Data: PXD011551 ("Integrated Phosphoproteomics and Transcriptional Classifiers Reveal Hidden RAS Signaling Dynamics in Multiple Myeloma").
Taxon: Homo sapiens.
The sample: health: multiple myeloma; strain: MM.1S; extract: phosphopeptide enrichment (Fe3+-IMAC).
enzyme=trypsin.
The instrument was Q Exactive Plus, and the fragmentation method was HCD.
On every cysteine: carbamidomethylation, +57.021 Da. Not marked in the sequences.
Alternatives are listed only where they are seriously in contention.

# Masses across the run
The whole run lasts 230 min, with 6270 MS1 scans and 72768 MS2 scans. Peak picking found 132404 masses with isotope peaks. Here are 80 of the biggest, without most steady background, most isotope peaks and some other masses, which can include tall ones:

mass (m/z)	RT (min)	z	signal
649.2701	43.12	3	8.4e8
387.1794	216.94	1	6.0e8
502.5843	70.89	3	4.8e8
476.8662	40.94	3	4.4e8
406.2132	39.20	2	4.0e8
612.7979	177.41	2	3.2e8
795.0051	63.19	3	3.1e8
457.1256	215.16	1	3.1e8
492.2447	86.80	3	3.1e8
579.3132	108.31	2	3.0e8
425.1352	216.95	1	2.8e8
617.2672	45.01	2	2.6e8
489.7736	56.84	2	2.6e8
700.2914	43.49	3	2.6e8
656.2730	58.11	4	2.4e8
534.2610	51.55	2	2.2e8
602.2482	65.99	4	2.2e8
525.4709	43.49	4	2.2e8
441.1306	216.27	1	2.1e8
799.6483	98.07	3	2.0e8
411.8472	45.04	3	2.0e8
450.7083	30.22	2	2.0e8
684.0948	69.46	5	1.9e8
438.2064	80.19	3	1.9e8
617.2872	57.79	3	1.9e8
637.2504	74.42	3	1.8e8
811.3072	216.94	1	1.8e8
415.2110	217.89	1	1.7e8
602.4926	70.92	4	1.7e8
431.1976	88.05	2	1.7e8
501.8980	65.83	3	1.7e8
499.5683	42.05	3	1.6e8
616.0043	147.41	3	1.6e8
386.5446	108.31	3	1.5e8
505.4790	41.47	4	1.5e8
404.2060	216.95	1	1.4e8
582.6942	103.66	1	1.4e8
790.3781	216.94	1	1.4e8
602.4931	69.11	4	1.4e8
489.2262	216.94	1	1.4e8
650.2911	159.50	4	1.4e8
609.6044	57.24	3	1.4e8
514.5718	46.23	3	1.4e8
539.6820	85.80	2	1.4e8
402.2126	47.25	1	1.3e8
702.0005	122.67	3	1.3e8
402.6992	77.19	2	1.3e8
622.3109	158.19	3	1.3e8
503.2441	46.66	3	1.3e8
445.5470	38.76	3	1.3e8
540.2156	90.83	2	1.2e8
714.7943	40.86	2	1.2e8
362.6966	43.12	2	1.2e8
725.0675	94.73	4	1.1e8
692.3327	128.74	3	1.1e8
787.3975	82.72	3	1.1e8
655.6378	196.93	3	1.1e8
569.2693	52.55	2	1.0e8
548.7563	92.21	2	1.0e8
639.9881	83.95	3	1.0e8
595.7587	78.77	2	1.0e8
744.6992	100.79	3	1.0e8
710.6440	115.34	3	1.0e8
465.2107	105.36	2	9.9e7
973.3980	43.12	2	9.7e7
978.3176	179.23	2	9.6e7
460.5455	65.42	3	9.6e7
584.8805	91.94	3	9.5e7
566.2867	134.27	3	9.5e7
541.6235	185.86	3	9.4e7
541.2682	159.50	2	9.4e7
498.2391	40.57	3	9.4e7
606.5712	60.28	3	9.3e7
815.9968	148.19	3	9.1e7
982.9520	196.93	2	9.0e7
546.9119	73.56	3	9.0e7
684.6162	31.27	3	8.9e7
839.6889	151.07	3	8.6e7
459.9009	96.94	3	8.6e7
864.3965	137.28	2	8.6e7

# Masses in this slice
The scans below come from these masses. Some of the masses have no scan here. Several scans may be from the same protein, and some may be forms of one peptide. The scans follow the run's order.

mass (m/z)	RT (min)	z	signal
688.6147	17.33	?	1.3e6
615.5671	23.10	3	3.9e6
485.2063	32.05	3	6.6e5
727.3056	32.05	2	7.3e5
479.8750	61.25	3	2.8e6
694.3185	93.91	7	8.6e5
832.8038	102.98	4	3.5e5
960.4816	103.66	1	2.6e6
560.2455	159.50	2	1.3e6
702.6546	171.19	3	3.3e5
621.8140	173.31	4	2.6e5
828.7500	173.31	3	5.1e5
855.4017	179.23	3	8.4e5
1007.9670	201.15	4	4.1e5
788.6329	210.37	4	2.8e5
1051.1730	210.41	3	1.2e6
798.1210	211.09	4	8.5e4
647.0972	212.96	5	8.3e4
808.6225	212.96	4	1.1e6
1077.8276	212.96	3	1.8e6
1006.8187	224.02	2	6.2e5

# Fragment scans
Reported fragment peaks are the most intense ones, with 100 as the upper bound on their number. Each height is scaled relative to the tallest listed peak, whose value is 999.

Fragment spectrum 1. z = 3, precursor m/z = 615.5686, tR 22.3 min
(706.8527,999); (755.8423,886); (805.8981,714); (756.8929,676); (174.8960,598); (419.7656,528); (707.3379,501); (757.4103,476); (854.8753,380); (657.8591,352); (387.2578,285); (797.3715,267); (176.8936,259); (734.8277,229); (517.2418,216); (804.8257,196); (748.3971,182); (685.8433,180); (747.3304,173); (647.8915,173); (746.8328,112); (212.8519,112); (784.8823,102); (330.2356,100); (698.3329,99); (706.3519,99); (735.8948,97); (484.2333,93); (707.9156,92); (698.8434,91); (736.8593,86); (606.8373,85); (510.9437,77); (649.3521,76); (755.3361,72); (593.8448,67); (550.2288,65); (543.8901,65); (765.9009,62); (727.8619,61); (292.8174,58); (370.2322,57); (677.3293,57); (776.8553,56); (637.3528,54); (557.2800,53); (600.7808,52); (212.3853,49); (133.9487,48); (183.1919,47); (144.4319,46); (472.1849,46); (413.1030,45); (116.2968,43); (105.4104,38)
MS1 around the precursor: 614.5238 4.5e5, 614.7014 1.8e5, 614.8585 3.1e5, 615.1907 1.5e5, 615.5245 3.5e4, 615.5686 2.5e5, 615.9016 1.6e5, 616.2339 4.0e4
Ranked matches: {"S[+79.9663]S[+79.9663]DELDAWTDFRSR": "uncertain"}
Protein: Forkhead box protein O3 (FOXO3, O43524), if the peptide is right
Explained peaks: 484.2333 (y7²⁺), 698.3329 (y11²⁺), 746.8328 (y12-H2O²⁺), 747.3304 (y12-NH3²⁺), 755.8423 (y12²⁺)

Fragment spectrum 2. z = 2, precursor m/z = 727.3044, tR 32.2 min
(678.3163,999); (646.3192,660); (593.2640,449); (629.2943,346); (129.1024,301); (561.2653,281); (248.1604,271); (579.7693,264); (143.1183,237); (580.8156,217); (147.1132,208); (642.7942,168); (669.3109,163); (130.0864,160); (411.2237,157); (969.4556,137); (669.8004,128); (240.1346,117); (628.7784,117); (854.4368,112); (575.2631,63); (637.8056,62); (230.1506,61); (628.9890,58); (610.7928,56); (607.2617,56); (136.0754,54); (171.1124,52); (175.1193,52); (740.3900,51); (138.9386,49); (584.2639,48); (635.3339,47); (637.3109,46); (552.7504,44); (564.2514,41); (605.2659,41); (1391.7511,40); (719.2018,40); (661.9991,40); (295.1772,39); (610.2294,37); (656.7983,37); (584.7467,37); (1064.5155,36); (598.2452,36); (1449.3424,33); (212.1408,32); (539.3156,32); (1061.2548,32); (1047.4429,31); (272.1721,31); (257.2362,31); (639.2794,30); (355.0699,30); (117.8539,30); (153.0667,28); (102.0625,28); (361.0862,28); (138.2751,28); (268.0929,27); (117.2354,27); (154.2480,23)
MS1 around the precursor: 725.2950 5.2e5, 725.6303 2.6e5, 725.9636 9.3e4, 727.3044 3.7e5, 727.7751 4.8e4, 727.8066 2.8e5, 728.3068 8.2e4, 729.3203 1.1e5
Ranked matches: {"AVS[+79.9663]M[+15.9949]DNSNKYTK": "secure"}
Protein: Forkhead box protein O3 (FOXO3, O43524)
Explained peaks: 129.1024 (y1-H2O), 130.0864 (y1-NH3), 136.0754 (Imm-Y), 143.1183 (a2), 147.1132 (y1), 171.1124 (b2), 230.1506 (y2-H2O), 240.1346 (b3-H3PO4), 248.1604 (y2), 411.2237 (y3), 539.3156 (y4), 593.2640 (y10-H3PO4²⁺), 605.2659 (b11-H3PO4²⁺), 642.7942 (y11-H3PO4²⁺), 678.3163 (precursor-H3PO4²⁺), 740.3900 (y6), 854.4368 (y7), 969.4556 (y8)

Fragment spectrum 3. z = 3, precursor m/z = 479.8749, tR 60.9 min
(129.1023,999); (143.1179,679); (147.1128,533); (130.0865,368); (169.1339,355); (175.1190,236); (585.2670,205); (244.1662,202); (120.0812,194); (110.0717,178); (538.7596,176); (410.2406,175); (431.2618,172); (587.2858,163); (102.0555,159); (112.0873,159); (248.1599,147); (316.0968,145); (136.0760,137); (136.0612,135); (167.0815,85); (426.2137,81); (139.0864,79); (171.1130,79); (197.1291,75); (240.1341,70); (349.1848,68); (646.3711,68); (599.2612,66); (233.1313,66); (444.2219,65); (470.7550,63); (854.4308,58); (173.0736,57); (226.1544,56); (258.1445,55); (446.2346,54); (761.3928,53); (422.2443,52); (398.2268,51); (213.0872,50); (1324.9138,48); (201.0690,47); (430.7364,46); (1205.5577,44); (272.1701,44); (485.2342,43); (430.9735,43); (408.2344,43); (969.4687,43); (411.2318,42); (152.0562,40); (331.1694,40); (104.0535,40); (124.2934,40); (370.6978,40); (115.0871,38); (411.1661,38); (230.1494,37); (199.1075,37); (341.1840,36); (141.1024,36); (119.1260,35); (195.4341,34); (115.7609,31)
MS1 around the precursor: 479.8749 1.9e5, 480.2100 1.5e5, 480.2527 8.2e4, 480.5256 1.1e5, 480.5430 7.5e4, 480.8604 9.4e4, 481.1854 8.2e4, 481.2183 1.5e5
Against scan 2, this peptide measures about 15.99 Da lighter. Shared peaks include scan 2's b2, y1, y2, y3, y7 and y8.
Ranked matches: {"AVS[+79.9663]MDNSNKYTK": "secure"}
Protein: Forkhead box protein O3 (FOXO3, O43524)
Explained peaks: 104.0535 (Imm-M), 129.1023 (y1-H2O), 130.0865 (y1-NH3), 136.0760 (Imm-Y), 143.1179 (a2), 147.1128 (y1), 171.1130 (b2), 230.1494 (y2-H2O), 240.1341 (b3-H3PO4), 248.1599 (y2), 370.6978 (y6²⁺), 411.2318 (y3), 444.2219 (int. NSNK), 485.2342 (y8²⁺), 585.2670 (y10-H3PO4²⁺), 854.4308 (y7), 969.4687 (y8)

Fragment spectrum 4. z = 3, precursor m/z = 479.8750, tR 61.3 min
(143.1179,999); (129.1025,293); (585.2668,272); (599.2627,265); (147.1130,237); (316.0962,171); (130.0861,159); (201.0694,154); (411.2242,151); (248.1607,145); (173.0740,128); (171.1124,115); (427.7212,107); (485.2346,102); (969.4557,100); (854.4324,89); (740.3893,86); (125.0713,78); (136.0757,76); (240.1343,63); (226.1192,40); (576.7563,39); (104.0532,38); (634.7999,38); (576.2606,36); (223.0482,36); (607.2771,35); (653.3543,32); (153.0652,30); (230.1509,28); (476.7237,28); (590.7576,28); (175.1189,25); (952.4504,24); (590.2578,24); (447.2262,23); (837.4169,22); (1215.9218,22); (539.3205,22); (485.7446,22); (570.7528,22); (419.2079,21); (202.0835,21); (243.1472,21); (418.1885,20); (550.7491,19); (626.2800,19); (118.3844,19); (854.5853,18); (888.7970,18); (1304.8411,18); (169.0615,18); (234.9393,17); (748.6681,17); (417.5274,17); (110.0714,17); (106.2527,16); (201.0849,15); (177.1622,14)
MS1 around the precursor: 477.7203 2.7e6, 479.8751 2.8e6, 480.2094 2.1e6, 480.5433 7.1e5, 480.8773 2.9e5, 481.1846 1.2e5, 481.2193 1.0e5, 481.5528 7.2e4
Same precursor as scan 3 and at about the same time. Shared peaks include scan 3's b2, y1, y2, y3, y7, y8 and y8²⁺.
Ranked matches: {"AVS[+79.9663]MDNSNKYTK": "secure"}
Protein: Forkhead box protein O3 (FOXO3, O43524)
Explained peaks: 104.0532 (Imm-M), 129.1025 (y1-H2O), 130.0861 (y1-NH3), 136.0757 (Imm-Y), 143.1179 (a2), 147.1130 (y1), 171.1124 (b2), 202.0835 (int. NS), 230.1509 (y2-H2O), 240.1343 (b3-H3PO4), 248.1607 (y2), 411.2242 (y3), 419.2079 (y7-NH3²⁺), 427.7212 (y7²⁺), 476.7237 (y8-NH3²⁺), 485.2346 (y8²⁺), 539.3205 (y4), 550.7491 (y9²⁺), 585.2668 (y10-H3PO4²⁺), 634.7999 (y11-H3PO4²⁺), 653.3543 (y5), 740.3893 (y6), 837.4169 (y7-NH3), 854.4324 (y7), 952.4504 (y8-NH3), 969.4557 (y8)

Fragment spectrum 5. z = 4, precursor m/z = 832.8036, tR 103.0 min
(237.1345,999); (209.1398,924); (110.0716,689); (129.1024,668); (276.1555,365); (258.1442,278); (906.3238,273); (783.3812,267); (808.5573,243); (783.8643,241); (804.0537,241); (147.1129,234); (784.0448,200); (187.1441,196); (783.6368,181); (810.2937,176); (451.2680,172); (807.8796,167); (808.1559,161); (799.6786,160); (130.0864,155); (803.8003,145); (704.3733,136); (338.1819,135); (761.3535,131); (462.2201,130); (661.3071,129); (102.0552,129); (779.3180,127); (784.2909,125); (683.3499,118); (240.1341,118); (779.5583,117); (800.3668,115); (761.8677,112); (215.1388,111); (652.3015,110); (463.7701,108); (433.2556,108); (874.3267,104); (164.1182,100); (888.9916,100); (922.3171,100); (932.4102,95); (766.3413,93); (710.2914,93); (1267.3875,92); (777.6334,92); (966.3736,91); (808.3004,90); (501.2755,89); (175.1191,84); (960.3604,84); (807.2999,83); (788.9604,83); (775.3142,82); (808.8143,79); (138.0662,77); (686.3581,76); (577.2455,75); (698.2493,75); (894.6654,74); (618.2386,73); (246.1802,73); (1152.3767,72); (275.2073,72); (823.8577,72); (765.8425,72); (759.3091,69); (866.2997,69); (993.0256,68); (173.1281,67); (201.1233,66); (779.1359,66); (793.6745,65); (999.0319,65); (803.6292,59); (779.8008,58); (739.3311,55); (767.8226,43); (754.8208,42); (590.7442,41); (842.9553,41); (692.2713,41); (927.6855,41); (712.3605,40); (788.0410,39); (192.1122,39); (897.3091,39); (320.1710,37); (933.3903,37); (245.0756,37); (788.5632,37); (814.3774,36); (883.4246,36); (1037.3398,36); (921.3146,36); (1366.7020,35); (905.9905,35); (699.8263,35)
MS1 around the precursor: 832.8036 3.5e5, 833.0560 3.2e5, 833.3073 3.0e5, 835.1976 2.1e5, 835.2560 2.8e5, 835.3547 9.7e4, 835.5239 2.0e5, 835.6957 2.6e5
Ranked matches: {"HVTLPSS[+79.9663]PRS[+79.9663]NT[+79.9663]PM[+15.9949]GDKDDDDDDDADEK": "favoured", "HVTLPS[+79.9663]SPRS[+79.9663]NT[+79.9663]PM[+15.9949]GDKDDDDDDDADEK": "outside chance", "HVTLPS[+79.9663]S[+79.9663]PRSNT[+79.9663]PM[+15.9949]GDKDDDDDDDADEK": "outside chance"}
Protein: E3 ubiquitin-protein ligase UBR4 (UBR4, Q5T4S7)
Explained peaks for the leading candidate: 102.0552 (Imm-E), 110.0716 (Imm-H), 129.1024 (y1-H2O), 130.0864 (y1-NH3), 147.1129 (y1), 173.1281 (int. VT-CO), 187.1441 (int. TL-CO), 201.1233 (int. VT), 209.1398 (a2), 215.1388 (int. TL), 237.1345 (b2), 245.0756 (int. DE), 258.1442 (y2-H2O), 276.1555 (y2), 320.1710 (b3-H2O), 338.1819 (b3), 433.2556 (b4-H2O), 451.2680 (b4), 462.2201 (y4), 577.2455 (y5), 692.2713 (y6), 698.2493 (y12²⁺), 704.3733 (b7-H3PO4), 710.2914 (b12-H3PO4²⁺), 807.2999 (y7), 808.3004 (precursor-H3PO4⁴⁺), 808.5573 (precursor-H3PO4⁴⁺ isotope), 808.8143 (precursor-H3PO4⁴⁺ 2nd isotope), 842.9553 (y21³⁺), 874.3267 (y16-CH4SO²⁺), 897.3091 (y16-H2O²⁺), 906.3238 (y16²⁺), 922.3171 (y8), 1152.3767 (y10)

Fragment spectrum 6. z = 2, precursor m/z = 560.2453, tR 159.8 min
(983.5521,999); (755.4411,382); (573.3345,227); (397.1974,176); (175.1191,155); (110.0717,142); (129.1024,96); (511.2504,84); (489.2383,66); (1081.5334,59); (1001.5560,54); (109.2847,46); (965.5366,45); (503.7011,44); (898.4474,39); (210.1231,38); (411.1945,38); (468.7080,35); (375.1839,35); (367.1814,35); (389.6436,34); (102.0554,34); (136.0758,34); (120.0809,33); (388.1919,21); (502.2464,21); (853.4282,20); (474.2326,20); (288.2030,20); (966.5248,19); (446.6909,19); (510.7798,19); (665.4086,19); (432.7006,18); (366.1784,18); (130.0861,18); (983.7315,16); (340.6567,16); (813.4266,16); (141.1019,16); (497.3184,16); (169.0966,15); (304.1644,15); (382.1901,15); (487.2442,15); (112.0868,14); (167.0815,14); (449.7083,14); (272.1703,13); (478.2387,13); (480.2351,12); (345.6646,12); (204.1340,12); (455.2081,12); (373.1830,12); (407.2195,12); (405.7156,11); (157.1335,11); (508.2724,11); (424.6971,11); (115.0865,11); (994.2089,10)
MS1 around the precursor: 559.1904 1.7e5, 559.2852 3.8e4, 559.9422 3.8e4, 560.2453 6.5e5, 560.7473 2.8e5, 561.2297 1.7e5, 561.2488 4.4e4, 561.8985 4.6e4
Ranked matches: no confident match

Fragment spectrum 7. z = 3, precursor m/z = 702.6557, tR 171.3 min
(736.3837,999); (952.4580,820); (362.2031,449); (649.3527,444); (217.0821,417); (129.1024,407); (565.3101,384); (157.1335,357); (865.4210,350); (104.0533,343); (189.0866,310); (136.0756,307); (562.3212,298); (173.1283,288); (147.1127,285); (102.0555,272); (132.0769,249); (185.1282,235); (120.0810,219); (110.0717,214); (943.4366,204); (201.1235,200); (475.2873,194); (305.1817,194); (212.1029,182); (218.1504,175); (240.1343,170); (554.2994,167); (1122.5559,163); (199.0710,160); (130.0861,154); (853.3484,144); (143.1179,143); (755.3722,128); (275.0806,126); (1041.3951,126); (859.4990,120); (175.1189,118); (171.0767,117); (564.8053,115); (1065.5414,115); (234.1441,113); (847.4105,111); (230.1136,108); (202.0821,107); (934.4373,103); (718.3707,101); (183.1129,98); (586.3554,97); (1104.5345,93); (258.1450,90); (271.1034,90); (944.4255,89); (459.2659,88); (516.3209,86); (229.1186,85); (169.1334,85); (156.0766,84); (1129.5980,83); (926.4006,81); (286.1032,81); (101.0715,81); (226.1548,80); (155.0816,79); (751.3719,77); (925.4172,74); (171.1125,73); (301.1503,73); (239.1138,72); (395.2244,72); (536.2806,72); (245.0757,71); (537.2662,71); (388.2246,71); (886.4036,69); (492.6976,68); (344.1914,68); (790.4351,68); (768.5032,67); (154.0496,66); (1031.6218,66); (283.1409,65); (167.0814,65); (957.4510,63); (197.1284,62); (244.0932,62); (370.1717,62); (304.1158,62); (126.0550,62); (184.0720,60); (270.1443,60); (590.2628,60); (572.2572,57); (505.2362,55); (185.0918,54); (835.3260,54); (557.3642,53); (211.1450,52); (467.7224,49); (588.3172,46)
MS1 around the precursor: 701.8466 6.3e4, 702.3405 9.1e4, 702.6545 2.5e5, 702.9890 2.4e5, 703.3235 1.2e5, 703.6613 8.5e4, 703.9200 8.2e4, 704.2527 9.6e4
Ranked matches: {"ALSNS[+79.9663]VSNMGLSESSSLGSAK": "favoured", "ALS[+79.9663]NSVSNMGLSESSSLGSAK": "outside chance", "ALSNSVS[+79.9663]NMGLSESSSLGSAK": "outside chance"}
Protein: Forkhead box protein O3 (FOXO3, O43524)
Explained peaks for the leading candidate: 102.0555 (Imm-E), 104.0533 (Imm-M), 129.1024 (y1-H2O), 130.0861 (y1-NH3), 143.1179 (int. GL-CO), 147.1127 (y1), 157.1335 (a2), 171.1125 (int. GL), 184.0720 (int. SN-H2O), 185.1282 (b2), 189.0866 (int. SE-CO), 199.0710 (int. SE-H2O), 201.1235 (y2-NH3), 202.0821 (int. SN), 217.0821 (int. SE), 218.1504 (y2), 240.1343 (int. GLS-H2O), 258.1450 (int. GLS), 283.1409 (int. VSN-H2O), 286.1032 (int. SES-H2O), 301.1503 (int. VSN), 304.1158 (int. SES), 305.1817 (y3), 344.1914 (y4-H2O), 362.2031 (y4), 467.7224 (y10-H2O²⁺), 475.2873 (y5), 562.3212 (y6), 649.3527 (y7), 718.3707 (y8-H2O), 736.3837 (y8), 755.3722 (b8-H3PO4), 835.3260 (b8-H2O), 847.4105 (y9-H2O), 853.3484 (b8), 865.4210 (y9), 886.4036 (b9-H3PO4), 943.4366 (b10-H3PO4), 952.4580 (y10), 1065.5414 (y11), 1122.5559 (y12)

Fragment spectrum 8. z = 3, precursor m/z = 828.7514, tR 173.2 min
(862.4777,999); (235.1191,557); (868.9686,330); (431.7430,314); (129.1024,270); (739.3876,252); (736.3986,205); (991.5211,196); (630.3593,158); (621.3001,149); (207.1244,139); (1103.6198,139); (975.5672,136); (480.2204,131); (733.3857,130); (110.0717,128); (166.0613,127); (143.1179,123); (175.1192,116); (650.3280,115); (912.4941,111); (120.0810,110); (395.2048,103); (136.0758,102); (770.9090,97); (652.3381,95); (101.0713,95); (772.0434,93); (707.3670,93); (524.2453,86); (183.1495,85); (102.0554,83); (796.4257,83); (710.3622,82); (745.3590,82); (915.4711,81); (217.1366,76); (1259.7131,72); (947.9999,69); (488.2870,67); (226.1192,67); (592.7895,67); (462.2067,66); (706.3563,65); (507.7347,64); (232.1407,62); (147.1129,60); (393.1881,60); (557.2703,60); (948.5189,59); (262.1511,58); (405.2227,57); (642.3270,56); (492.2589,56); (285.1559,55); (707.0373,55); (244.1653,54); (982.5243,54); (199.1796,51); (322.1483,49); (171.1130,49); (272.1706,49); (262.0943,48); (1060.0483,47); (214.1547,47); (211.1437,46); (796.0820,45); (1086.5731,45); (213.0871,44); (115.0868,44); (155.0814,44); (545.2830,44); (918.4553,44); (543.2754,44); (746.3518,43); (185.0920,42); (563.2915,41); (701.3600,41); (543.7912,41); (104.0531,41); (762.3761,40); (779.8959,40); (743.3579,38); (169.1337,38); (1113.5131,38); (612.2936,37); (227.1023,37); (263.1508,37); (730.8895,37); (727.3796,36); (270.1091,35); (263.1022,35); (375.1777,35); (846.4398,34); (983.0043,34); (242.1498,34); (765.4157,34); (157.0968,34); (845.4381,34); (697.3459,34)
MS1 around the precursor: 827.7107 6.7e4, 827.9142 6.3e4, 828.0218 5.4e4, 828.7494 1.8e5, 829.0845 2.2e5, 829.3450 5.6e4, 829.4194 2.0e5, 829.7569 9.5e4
Ranked matches: {"GIPHSASPVS[+79.9663]PDGVQIPLKEYGR": "secure"}
Protein: Inactive rhomboid protein 2 (RHBDF2, Q6PJF5)
Explained peaks: 101.0713 (Imm-Q), 102.0554 (Imm-E), 110.0717 (Imm-H), 129.1024 (int. GV-CO), 136.0758 (Imm-Y), 143.1179 (a2), 157.0968 (int. GV), 171.1130 (b2), 175.1192 (y1), 183.1495 (int. IP-CO), 185.0920 (int. SP), 207.1244 (int. PH-CO), 211.1437 (int. IP), 213.0871 (int. PD), 214.1547 (int. QI-CO), 232.1407 (y2), 235.1191 (int. PH), 242.1498 (int. QI), 270.1091 (int. PDG), 285.1559 (int. GVQ), 322.1483 (int. PHS), 393.1881 (int. PHSA), 395.2048 (y3), 405.2227 (b4), 431.7430 (y7²⁺), 480.2204 (int. PHSAS), 488.2870 (y8²⁺), 492.2589 (b5), 524.2453 (y4), 545.2830 (b6-H2O), 563.2915 (b6), 592.7895 (b13-H3PO4²⁺), 630.3593 (y11²⁺), 642.3270 (b14-H3PO4²⁺), 650.3280 (b7), 652.3381 (y5), 706.3563 (b15-H3PO4²⁺), 736.3986 (y13²⁺), 765.4157 (y6), 770.9090 (y14-H3PO4²⁺), 772.0434 (y21³⁺), 796.0820 (precursor-H3PO4³⁺), 846.4398 (b9), 862.4777 (y7), 868.9686 (y16-H3PO4²⁺), 912.4941 (y17-H3PO4²⁺), 915.4711 (b10-H3PO4), 947.9999 (y18-H3PO4²⁺), 975.5672 (y8), 991.5211 (y19-H3PO4²⁺), 1060.0483 (y20-H3PO4²⁺), 1103.6198 (y9), 1259.7131 (y11)

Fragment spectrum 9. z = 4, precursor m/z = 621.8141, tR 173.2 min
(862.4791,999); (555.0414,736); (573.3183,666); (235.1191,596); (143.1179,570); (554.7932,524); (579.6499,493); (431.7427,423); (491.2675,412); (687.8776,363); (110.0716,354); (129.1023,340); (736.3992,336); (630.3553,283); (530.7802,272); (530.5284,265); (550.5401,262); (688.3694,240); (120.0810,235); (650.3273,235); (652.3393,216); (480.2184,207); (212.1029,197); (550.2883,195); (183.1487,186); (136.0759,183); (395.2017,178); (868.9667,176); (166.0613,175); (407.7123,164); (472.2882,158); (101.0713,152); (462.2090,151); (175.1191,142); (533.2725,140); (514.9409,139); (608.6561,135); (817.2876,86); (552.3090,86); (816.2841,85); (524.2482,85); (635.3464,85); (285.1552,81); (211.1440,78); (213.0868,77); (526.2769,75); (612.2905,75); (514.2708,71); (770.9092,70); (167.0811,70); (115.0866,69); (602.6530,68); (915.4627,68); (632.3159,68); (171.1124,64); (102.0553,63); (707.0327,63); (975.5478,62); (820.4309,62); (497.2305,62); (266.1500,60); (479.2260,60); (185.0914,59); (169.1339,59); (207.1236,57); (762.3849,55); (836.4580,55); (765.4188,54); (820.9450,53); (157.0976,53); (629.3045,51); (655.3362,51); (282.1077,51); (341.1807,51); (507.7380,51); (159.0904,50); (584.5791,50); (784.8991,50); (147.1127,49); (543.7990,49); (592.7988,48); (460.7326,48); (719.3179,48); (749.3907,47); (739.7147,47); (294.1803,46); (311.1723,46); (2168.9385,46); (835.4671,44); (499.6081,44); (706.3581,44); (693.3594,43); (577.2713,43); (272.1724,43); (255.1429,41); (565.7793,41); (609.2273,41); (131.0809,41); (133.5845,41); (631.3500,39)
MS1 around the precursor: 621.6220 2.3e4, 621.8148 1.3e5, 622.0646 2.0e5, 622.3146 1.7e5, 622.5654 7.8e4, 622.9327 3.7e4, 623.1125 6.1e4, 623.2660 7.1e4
Same neutral mass as scan 8, at another charge and at about the same time. The peaks in common include scan 8's y4, y5, y6, y7, y7²⁺, y8, y11²⁺ and y13²⁺.
Ranked matches: {"GIPHSASPVS[+79.9663]PDGVQIPLKEYGR": "secure"}
Protein: Inactive rhomboid protein 2 (RHBDF2, Q6PJF5)
Explained peaks: 101.0713 (Imm-Q), 102.0553 (Imm-E), 110.0716 (Imm-H), 136.0759 (Imm-Y), 143.1179 (a2), 171.1124 (b2), 175.1191 (y1), 285.1552 (int. GVQ), 395.2017 (y3), 431.7427 (y7²⁺), 480.2184 (int. PHSAS), 491.2675 (y13³⁺), 524.2482 (y4), 543.7990 (y9-NH3²⁺), 552.3090 (y9²⁺), 577.2713 (int. PHSASP), 592.7988 (b13-H3PO4²⁺), 630.3553 (y11²⁺), 632.3159 (b7-H2O), 650.3273 (b7), 652.3393 (y5), 687.8776 (y12²⁺), 688.3694 (int. PLKEYG), 706.3581 (b15-H3PO4²⁺), 736.3992 (y13²⁺), 765.4188 (y6), 770.9092 (y14-H3PO4²⁺), 820.4309 (y15-H3PO4²⁺), 862.4791 (y7), 868.9667 (y16-H3PO4²⁺), 915.4627 (b10-H3PO4), 975.5478 (y8)

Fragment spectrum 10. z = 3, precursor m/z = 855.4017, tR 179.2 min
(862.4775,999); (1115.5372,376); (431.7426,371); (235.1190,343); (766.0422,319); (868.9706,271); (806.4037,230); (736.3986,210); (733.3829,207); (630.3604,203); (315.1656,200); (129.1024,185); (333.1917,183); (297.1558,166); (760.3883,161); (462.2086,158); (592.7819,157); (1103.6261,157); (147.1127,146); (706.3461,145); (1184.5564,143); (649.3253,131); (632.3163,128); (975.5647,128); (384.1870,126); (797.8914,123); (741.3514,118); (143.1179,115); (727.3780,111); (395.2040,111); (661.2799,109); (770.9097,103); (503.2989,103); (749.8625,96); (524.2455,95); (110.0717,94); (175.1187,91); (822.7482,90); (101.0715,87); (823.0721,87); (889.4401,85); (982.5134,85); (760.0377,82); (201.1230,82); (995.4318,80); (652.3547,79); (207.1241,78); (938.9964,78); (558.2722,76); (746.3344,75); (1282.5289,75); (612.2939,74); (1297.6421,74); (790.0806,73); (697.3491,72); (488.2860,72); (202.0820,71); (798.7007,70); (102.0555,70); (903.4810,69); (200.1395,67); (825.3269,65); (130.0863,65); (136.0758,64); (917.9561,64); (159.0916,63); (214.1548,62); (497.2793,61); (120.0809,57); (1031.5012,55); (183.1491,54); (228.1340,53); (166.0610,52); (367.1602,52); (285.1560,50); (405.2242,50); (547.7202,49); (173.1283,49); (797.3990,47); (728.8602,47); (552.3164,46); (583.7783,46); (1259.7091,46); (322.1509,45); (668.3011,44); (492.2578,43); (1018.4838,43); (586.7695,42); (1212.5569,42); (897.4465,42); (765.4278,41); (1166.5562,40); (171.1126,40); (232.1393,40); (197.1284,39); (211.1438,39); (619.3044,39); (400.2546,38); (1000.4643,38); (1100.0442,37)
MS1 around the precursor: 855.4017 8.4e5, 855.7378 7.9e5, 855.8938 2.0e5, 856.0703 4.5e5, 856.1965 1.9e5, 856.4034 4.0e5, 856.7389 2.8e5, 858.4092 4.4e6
Compared with scan 8, this peptide measures about 79.95 Da heavier. Recurring here: scan 8's y7, y7²⁺, y8, y8²⁺, y9, y11, y11²⁺ and y13²⁺. Shifted by that mass, divided by the ion's charge: scan 8's y21³⁺ to 798.7007.
Ranked matches: {"GIPHSAS[+79.9663]PVS[+79.9663]PDGVQIPLKEYGR": "probable"}
Protein: Inactive rhomboid protein 2 (RHBDF2, Q6PJF5)
Explained peaks: 101.0715 (Imm-Q), 102.0555 (Imm-E), 110.0717 (Imm-H), 136.0758 (Imm-Y), 143.1179 (a2), 171.1126 (b2), 175.1187 (y1), 232.1393 (y2), 285.1560 (int. GVQ), 322.1509 (int. PHS), 395.2040 (y3), 405.2242 (b4), 431.7426 (y7²⁺), 488.2860 (y8²⁺), 492.2578 (b5), 524.2455 (y4), 552.3164 (y9²⁺), 630.3604 (y11²⁺), 632.3163 (b7-H3PO4), 736.3986 (y13²⁺), 746.3344 (b15-H3PO4²⁺), 765.4278 (y6), 770.9097 (y14-H3PO4²⁺), 798.7007 (y21³⁺), 822.7482 (precursor-H3PO4³⁺), 862.4775 (y7), 868.9706 (y16-H3PO4²⁺), 917.9561 (y16²⁺), 975.5647 (y8), 995.4318 (b10-H3PO4), 1031.5012 (y19-H3PO4²⁺), 1100.0442 (y20-H3PO4²⁺), 1103.6261 (y9), 1259.7091 (y11)

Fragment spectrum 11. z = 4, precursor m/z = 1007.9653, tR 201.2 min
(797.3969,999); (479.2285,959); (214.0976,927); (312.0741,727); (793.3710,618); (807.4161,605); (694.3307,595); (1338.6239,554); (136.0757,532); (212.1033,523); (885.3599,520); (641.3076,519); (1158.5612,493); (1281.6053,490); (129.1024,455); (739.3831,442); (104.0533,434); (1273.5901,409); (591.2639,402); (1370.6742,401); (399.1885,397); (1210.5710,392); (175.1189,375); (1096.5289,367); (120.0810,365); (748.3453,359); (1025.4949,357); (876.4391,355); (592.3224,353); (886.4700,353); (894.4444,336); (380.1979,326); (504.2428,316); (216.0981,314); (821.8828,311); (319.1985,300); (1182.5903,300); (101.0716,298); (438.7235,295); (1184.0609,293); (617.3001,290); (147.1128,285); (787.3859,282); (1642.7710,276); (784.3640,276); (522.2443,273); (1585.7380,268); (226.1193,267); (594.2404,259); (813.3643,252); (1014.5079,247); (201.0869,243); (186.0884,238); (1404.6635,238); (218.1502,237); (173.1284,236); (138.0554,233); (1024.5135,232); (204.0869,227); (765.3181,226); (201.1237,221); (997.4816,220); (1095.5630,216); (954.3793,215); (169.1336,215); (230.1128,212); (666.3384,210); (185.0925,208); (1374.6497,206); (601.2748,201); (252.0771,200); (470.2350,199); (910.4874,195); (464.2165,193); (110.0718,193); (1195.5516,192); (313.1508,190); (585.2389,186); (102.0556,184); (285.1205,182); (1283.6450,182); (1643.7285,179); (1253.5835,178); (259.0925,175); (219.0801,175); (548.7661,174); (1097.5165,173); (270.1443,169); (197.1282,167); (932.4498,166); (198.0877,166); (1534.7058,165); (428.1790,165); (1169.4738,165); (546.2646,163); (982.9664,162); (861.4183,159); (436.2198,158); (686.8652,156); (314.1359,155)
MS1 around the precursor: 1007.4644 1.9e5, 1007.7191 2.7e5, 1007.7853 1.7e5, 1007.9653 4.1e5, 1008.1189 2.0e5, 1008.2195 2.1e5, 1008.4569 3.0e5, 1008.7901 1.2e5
Ranked matches: {"HQQQS[+79.9663]PVSQSMQTLSDSLSGSSLYSTSANLPVMGHEK isolated at M+2": "probable"}
Protein: Forkhead box protein O3 (FOXO3, O43524)
Explained peaks: 101.0716 (Imm-Q), 102.0556 (Imm-E), 104.0533 (Imm-M), 110.0718 (Imm-H), 129.1024 (y1-H2O), 136.0757 (Imm-Y), 147.1128 (y1), 470.2350 (y4), 522.2443 (b4), 585.2389 (b10-H2O²⁺), 591.2639 (b5-H3PO4), 594.2404 (b10²⁺), 601.2748 (y5), 765.3181 (b13-H2O²⁺), 787.3859 (b7-H3PO4), 797.3969 (y7), 885.3599 (b7), 910.4874 (y8), 954.3793 (b8-H2O), 982.9664 (y19²⁺), 1024.5135 (y9), 1095.5630 (y10), 1169.4738 (b10-H2O), 1182.5903 (y11), 1184.0609 (y23²⁺), 1283.6450 (y12), 1370.6742 (y13)

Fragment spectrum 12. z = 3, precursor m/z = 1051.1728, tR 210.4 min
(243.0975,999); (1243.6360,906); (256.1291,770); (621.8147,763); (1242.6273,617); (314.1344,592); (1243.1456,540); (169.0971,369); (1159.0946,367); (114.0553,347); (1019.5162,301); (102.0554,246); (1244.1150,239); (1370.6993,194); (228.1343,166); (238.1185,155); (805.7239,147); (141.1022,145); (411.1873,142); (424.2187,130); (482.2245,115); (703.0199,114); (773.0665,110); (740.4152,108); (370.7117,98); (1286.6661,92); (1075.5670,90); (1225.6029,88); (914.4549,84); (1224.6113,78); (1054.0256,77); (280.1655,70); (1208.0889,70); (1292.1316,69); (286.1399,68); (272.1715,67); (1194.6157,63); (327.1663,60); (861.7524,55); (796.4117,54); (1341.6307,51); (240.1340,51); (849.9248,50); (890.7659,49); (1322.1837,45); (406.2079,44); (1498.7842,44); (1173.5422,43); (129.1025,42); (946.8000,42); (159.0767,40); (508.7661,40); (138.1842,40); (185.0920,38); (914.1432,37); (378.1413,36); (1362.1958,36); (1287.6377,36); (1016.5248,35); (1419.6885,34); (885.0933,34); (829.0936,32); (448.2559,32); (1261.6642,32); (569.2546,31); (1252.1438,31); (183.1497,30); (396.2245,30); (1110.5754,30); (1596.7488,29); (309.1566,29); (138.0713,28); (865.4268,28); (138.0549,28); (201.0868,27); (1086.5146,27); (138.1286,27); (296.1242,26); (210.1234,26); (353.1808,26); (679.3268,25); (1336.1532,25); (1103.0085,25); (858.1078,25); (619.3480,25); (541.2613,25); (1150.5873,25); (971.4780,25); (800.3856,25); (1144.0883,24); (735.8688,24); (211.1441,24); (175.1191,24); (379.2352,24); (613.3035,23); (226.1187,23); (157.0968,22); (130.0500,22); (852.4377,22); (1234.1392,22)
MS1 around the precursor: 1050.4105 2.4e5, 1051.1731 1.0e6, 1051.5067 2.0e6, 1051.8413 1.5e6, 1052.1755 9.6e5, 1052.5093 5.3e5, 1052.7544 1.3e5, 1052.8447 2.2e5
Ranked matches: {"[+42.0106]-AEAPASPAPLS[+79.9663]PLEVELDPEFEPQSRPR": "secure"}
Protein: Forkhead box protein O3 (FOXO3, O43524) (or a close relative)
Explained peaks: 102.0554 (Imm-E), 114.0553 (b1), 141.1022 (int. AP-CO), 157.0968 (int. SP-CO), 159.0767 (int. AS), 169.0971 (int. AP), 175.1191 (y1), 183.1497 (int. PL-CO), 185.0920 (int. SP), 201.0868 (int. EA), 211.1441 (int. PL), 226.1187 (int. PQ), 238.1185 (int. PAS-H2O), 240.1340 (int. APA), 243.0975 (b2), 256.1291 (int. PAS), 272.1715 (y2), 286.1399 (a3), 296.1242 (b3-H2O), 314.1344 (b3), 327.1663 (int. APAS), 353.1808 (int. PASP), 370.7117 (y6²⁺), 378.1413 (int. PLS[+79.9663]), 379.2352 (int. PAPL), 411.1873 (b4), 424.2187 (int. PASPA), 482.2245 (b5), 508.7661 (y8²⁺), 541.2613 (a6), 569.2546 (b6), 613.3035 (y10-NH3²⁺), 621.8147 (y10²⁺), 679.3268 (y11²⁺), 735.8688 (y12²⁺), 740.4152 (y6), 800.3856 (y13²⁺), 849.9248 (y14²⁺), 852.4377 (y7-NH3), 914.4549 (y15²⁺), 946.8000 (y25³⁺), 1016.5248 (y8), 1019.5162 (y17²⁺), 1054.0256 (y18-H3PO4²⁺), 1103.0085 (y18²⁺), 1110.5754 (y19-H3PO4²⁺), 1159.0946 (y20-H3PO4²⁺), 1194.6157 (y21-H3PO4²⁺), 1208.0889 (y20²⁺), 1224.6113 (y10-H2O), 1225.6029 (y10-NH3), 1242.6273 (y10), 1243.1456 (y22-H3PO4²⁺), 1243.6360 (y10 isotope), 1286.6661 (y23-H3PO4²⁺), 1292.1316 (y22²⁺), 1322.1837 (y24-H3PO4²⁺), 1370.6993 (y25-H3PO4²⁺), 1419.6885 (y25²⁺)

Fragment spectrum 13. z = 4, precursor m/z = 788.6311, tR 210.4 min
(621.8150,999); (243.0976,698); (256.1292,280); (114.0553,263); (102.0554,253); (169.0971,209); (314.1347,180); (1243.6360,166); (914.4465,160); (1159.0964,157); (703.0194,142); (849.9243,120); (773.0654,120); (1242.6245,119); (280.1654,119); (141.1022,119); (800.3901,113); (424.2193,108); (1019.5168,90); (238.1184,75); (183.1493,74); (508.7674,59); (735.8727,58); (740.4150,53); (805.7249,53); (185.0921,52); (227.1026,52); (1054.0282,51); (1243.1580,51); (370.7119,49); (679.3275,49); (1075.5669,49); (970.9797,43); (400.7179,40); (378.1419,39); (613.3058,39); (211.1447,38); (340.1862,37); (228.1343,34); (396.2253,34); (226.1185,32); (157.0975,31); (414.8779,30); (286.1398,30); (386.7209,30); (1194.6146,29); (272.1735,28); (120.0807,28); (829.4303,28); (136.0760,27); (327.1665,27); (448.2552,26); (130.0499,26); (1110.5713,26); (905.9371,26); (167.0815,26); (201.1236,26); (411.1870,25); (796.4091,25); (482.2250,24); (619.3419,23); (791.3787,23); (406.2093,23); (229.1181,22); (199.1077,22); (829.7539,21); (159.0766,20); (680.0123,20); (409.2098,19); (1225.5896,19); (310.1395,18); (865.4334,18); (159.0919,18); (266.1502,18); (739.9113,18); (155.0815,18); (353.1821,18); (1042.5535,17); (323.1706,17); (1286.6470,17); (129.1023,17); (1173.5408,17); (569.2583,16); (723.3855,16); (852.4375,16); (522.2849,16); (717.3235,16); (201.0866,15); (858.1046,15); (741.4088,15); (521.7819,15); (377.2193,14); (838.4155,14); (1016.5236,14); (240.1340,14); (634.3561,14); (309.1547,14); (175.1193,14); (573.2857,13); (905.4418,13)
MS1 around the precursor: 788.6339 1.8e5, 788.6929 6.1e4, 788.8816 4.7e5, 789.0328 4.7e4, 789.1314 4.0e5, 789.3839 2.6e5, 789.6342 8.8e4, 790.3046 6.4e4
Same neutral mass as scan 12, in a different charge state and at about the same time. Recurring here: that scan's y10, y10²⁺, y11²⁺, y12²⁺, y13²⁺, y14²⁺, y15²⁺ and y17²⁺.
Ranked matches: {"[+42.0106]-AEAPASPAPLS[+79.9663]PLEVELDPEFEPQSRPR": "secure"}
Protein: Forkhead box protein O3 (FOXO3, O43524) (or a close relative)
Explained peaks: 102.0554 (Imm-E), 114.0553 (b1), 120.0807 (Imm-F), 141.1022 (int. AP-CO), 157.0975 (int. SP-CO), 159.0766 (int. AS), 167.0815 (int. SP-H2O), 169.0971 (int. AP), 175.1193 (y1), 183.1493 (int. PL-CO), 185.0921 (int. SP), 199.1077 (int. PE-CO), 201.0866 (int. EA), 201.1236 (int. EV-CO), 211.1447 (int. PL), 226.1185 (int. PQ), 227.1026 (int. PE), 229.1181 (int. EV), 238.1184 (int. PAS-H2O), 240.1340 (int. APA), 243.0976 (b2), 256.1292 (int. PAS), 266.1502 (int. PAP), 272.1735 (y2), 286.1398 (a3), 314.1347 (b3), 327.1665 (int. APAS), 340.1862 (int. PLE), 353.1821 (int. PASP), 370.7119 (y6²⁺), 378.1419 (int. PLS[+79.9663]), 411.1870 (b4), 414.8779 (y10³⁺), 424.2193 (int. PASPA), 482.2250 (b5), 508.7674 (y8²⁺), 569.2583 (b6), 573.2857 (y9²⁺), 613.3058 (y10-NH3²⁺), 621.8150 (y10²⁺), 679.3275 (y11²⁺), 680.0123 (y17³⁺), 717.3235 (int. PLS[+79.9663]PLE), 723.3855 (y6-NH3), 735.8727 (y12²⁺), 740.4150 (y6), 791.3787 (y13-H2O²⁺), 800.3901 (y13²⁺), 805.7249 (y20³⁺), 849.9243 (y14²⁺), 852.4375 (y7-NH3), 905.4418 (y15-H2O²⁺), 905.9371 (y15-NH3²⁺), 914.4465 (y15²⁺), 970.9797 (y16²⁺), 1016.5236 (y8), 1019.5168 (y17²⁺), 1054.0282 (y18-H3PO4²⁺), 1110.5713 (y19-H3PO4²⁺), 1159.0964 (y20-H3PO4²⁺), 1194.6146 (y21-H3PO4²⁺), 1225.5896 (y10-NH3), 1242.6245 (y10), 1243.6360 (y10 isotope), 1286.6470 (y23-H3PO4²⁺)

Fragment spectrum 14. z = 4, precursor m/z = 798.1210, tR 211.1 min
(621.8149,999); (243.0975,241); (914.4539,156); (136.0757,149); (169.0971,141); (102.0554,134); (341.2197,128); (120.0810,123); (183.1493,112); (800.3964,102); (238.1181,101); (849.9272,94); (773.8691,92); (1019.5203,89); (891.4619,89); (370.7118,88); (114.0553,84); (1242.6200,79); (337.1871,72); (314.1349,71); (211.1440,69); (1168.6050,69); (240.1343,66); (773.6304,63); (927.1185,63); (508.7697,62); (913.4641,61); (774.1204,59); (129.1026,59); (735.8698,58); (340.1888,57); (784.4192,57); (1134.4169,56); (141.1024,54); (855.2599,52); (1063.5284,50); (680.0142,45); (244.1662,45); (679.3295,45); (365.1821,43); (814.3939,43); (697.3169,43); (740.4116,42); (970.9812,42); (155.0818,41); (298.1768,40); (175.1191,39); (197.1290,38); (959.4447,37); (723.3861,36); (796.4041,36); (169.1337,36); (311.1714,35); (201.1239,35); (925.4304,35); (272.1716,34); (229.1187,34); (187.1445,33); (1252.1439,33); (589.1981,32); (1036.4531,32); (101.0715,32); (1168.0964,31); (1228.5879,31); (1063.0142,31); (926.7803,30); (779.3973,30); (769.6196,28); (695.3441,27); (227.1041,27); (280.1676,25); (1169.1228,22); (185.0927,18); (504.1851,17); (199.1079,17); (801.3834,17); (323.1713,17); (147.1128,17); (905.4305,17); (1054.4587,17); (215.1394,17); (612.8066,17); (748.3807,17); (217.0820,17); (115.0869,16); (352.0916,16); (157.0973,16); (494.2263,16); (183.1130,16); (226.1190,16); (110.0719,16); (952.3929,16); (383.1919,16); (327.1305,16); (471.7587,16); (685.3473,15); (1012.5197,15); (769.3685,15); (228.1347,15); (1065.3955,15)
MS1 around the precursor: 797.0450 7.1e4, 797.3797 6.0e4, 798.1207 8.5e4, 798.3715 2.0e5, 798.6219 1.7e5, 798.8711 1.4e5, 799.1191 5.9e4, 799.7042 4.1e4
Against scan 12, this peptide measures about 37.96 Da heavier. The peaks in common include that scan's y10, y10²⁺, y11²⁺, y12²⁺, y13²⁺, y14²⁺, y15²⁺ and y17²⁺.
Ranked matches: {"AEAPAS[+79.9663]PAPLS[+79.9663]PLEVELDPEFEPQSRPR": "probable"}
Protein: Forkhead box protein O3 (FOXO3, O43524) (or a close relative)
Explained peaks: 101.0715 (Imm-Q), 102.0554 (Imm-E), 120.0810 (Imm-F), 141.1024 (int. AP-CO), 169.0971 (int. AP), 175.1191 (y1), 183.1493 (int. PL-CO), 199.1079 (int. PE-CO), 201.1239 (int. EV-CO), 211.1440 (int. PL), 226.1190 (int. PQ), 227.1041 (int. PE), 229.1187 (int. EV), 240.1343 (int. APA), 272.1716 (y2), 340.1888 (int. PLE), 370.7118 (y6²⁺), 504.1851 (int. PAS[+79.9663]PA), 508.7697 (y8²⁺), 589.1981 (b6-H2O), 612.8066 (y10-H2O²⁺), 621.8149 (y10²⁺), 679.3295 (y11²⁺), 680.0142 (y17³⁺), 723.3861 (y6-NH3), 735.8698 (y12²⁺), 740.4116 (y6), 773.6304 (precursor-H3PO4⁴⁺), 800.3964 (y13²⁺), 849.9272 (y14²⁺), 914.4539 (y15²⁺), 970.9812 (y16²⁺), 1019.5203 (y17²⁺), 1054.4587 (b11-H3PO4), 1134.4169 (b11-H2O), 1242.6200 (y10)

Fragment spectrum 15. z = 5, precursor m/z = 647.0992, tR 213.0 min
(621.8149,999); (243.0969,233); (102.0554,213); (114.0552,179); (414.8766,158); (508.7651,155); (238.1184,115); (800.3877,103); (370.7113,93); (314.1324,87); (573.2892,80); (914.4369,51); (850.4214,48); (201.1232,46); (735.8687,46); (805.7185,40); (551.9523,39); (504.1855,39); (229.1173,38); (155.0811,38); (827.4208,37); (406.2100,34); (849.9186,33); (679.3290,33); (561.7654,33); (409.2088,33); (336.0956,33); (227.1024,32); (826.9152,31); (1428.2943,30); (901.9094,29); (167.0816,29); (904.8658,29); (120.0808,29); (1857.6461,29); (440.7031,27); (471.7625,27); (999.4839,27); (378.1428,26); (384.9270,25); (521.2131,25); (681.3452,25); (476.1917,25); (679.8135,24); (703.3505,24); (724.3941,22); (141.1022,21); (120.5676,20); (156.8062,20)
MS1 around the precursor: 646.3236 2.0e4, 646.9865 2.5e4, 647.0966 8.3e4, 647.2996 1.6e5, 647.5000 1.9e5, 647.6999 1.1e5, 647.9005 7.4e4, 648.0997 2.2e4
Compared with scan 12, the neutral mass is about 79.96 Da heavier. The peaks in common include that scan's y6²⁺, y8²⁺, y10²⁺, y11²⁺, y12²⁺, y13²⁺, y14²⁺ and y15²⁺.
Ranked matches: {"[+42.0106]-AEAPAS[+79.9663]PAPLS[+79.9663]PLEVELDPEFEPQSRPR": "probable"}
Protein: Forkhead box protein O3 (FOXO3, O43524) (or a close relative)
Explained peaks: 102.0554 (Imm-E), 114.0552 (b1), 120.0808 (Imm-F), 201.1232 (int. EV-CO), 227.1024 (int. PE), 229.1173 (int. EV), 243.0969 (b2), 314.1324 (b3), 336.0956 (int. PAS[+79.9663]), 370.7113 (y6²⁺), 378.1428 (int. PLS[+79.9663]), 414.8766 (y10³⁺), 504.1855 (int. PAS[+79.9663]PA), 508.7651 (y8²⁺), 573.2892 (y9²⁺), 621.8149 (y10²⁺), 679.3290 (y11²⁺), 735.8687 (y12²⁺), 800.3877 (y13²⁺), 805.7185 (y20³⁺), 849.9186 (y14²⁺), 850.4214 (y14²⁺ isotope), 914.4369 (y15²⁺), 999.4839 (y8-NH3)

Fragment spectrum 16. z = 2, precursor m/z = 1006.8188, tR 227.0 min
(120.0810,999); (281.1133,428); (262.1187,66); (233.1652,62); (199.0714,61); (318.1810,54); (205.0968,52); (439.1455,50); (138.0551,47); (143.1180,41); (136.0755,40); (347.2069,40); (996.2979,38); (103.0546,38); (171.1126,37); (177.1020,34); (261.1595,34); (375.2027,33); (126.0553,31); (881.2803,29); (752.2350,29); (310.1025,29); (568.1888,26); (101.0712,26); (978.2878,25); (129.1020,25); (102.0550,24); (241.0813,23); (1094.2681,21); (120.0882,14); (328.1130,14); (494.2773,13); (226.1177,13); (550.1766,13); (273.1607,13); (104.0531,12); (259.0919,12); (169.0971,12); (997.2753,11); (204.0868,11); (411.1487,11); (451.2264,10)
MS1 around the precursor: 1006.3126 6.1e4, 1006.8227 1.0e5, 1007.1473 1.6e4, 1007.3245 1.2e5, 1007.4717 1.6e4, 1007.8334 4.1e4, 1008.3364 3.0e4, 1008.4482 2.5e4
Ranked matches: none found

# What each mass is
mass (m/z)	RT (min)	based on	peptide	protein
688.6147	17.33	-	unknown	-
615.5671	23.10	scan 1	S[+79.9663]S[+79.9663]DELDAWTDFRSR (uncertain)	FOXO3, if the peptide is right
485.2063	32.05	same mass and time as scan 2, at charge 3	AVS[+79.9663]M[+15.9949]DNSNKYTK	FOXO3
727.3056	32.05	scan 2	AVS[+79.9663]M[+15.9949]DNSNKYTK	FOXO3
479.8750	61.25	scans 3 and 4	AVS[+79.9663]MDNSNKYTK	FOXO3
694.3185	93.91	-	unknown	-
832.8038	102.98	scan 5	HVTLPSS[+79.9663]PRS[+79.9663]NT[+79.9663]PM[+15.9949]GDKDDDDDDDADEK (site uncertain)	UBR4
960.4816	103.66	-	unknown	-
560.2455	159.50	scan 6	unknown	-
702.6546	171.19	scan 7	ALSNS[+79.9663]VSNMGLSESSSLGSAK (site uncertain)	FOXO3
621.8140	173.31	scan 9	GIPHSASPVS[+79.9663]PDGVQIPLKEYGR	RHBDF2
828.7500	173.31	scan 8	GIPHSASPVS[+79.9663]PDGVQIPLKEYGR	RHBDF2
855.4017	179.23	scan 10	GIPHSAS[+79.9663]PVS[+79.9663]PDGVQIPLKEYGR	RHBDF2
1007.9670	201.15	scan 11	HQQQS[+79.9663]PVSQSMQTLSDSLSGSSLYSTSANLPVMGHEK isolated at M+2	FOXO3
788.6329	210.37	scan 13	[+42.0106]-AEAPASPAPLS[+79.9663]PLEVELDPEFEPQSRPR	FOXO3 (or a close relative)
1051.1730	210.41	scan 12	[+42.0106]-AEAPASPAPLS[+79.9663]PLEVELDPEFEPQSRPR	FOXO3 (or a close relative)
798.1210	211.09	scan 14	AEAPAS[+79.9663]PAPLS[+79.9663]PLEVELDPEFEPQSRPR	FOXO3 (or a close relative)
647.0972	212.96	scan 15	[+42.0106]-AEAPAS[+79.9663]PAPLS[+79.9663]PLEVELDPEFEPQSRPR	FOXO3 (or a close relative)
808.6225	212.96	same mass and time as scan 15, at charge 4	[+42.0106]-AEAPAS[+79.9663]PAPLS[+79.9663]PLEVELDPEFEPQSRPR	FOXO3 (or a close relative)
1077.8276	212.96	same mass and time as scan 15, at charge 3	[+42.0106]-AEAPAS[+79.9663]PAPLS[+79.9663]PLEVELDPEFEPQSRPR	FOXO3 (or a close relative)
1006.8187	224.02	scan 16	unknown	-

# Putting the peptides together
- Scans 2, 3, 4, 7, 11, 12, 13, 14 and 15: 4 peptides of Forkhead box protein O3 (FOXO3, O43524). These scans cover residues 2-29, 251-262 and 549-606 of its 673 residues. 1 of the peptides could also come from a close relative. Scan 1 may belong here too.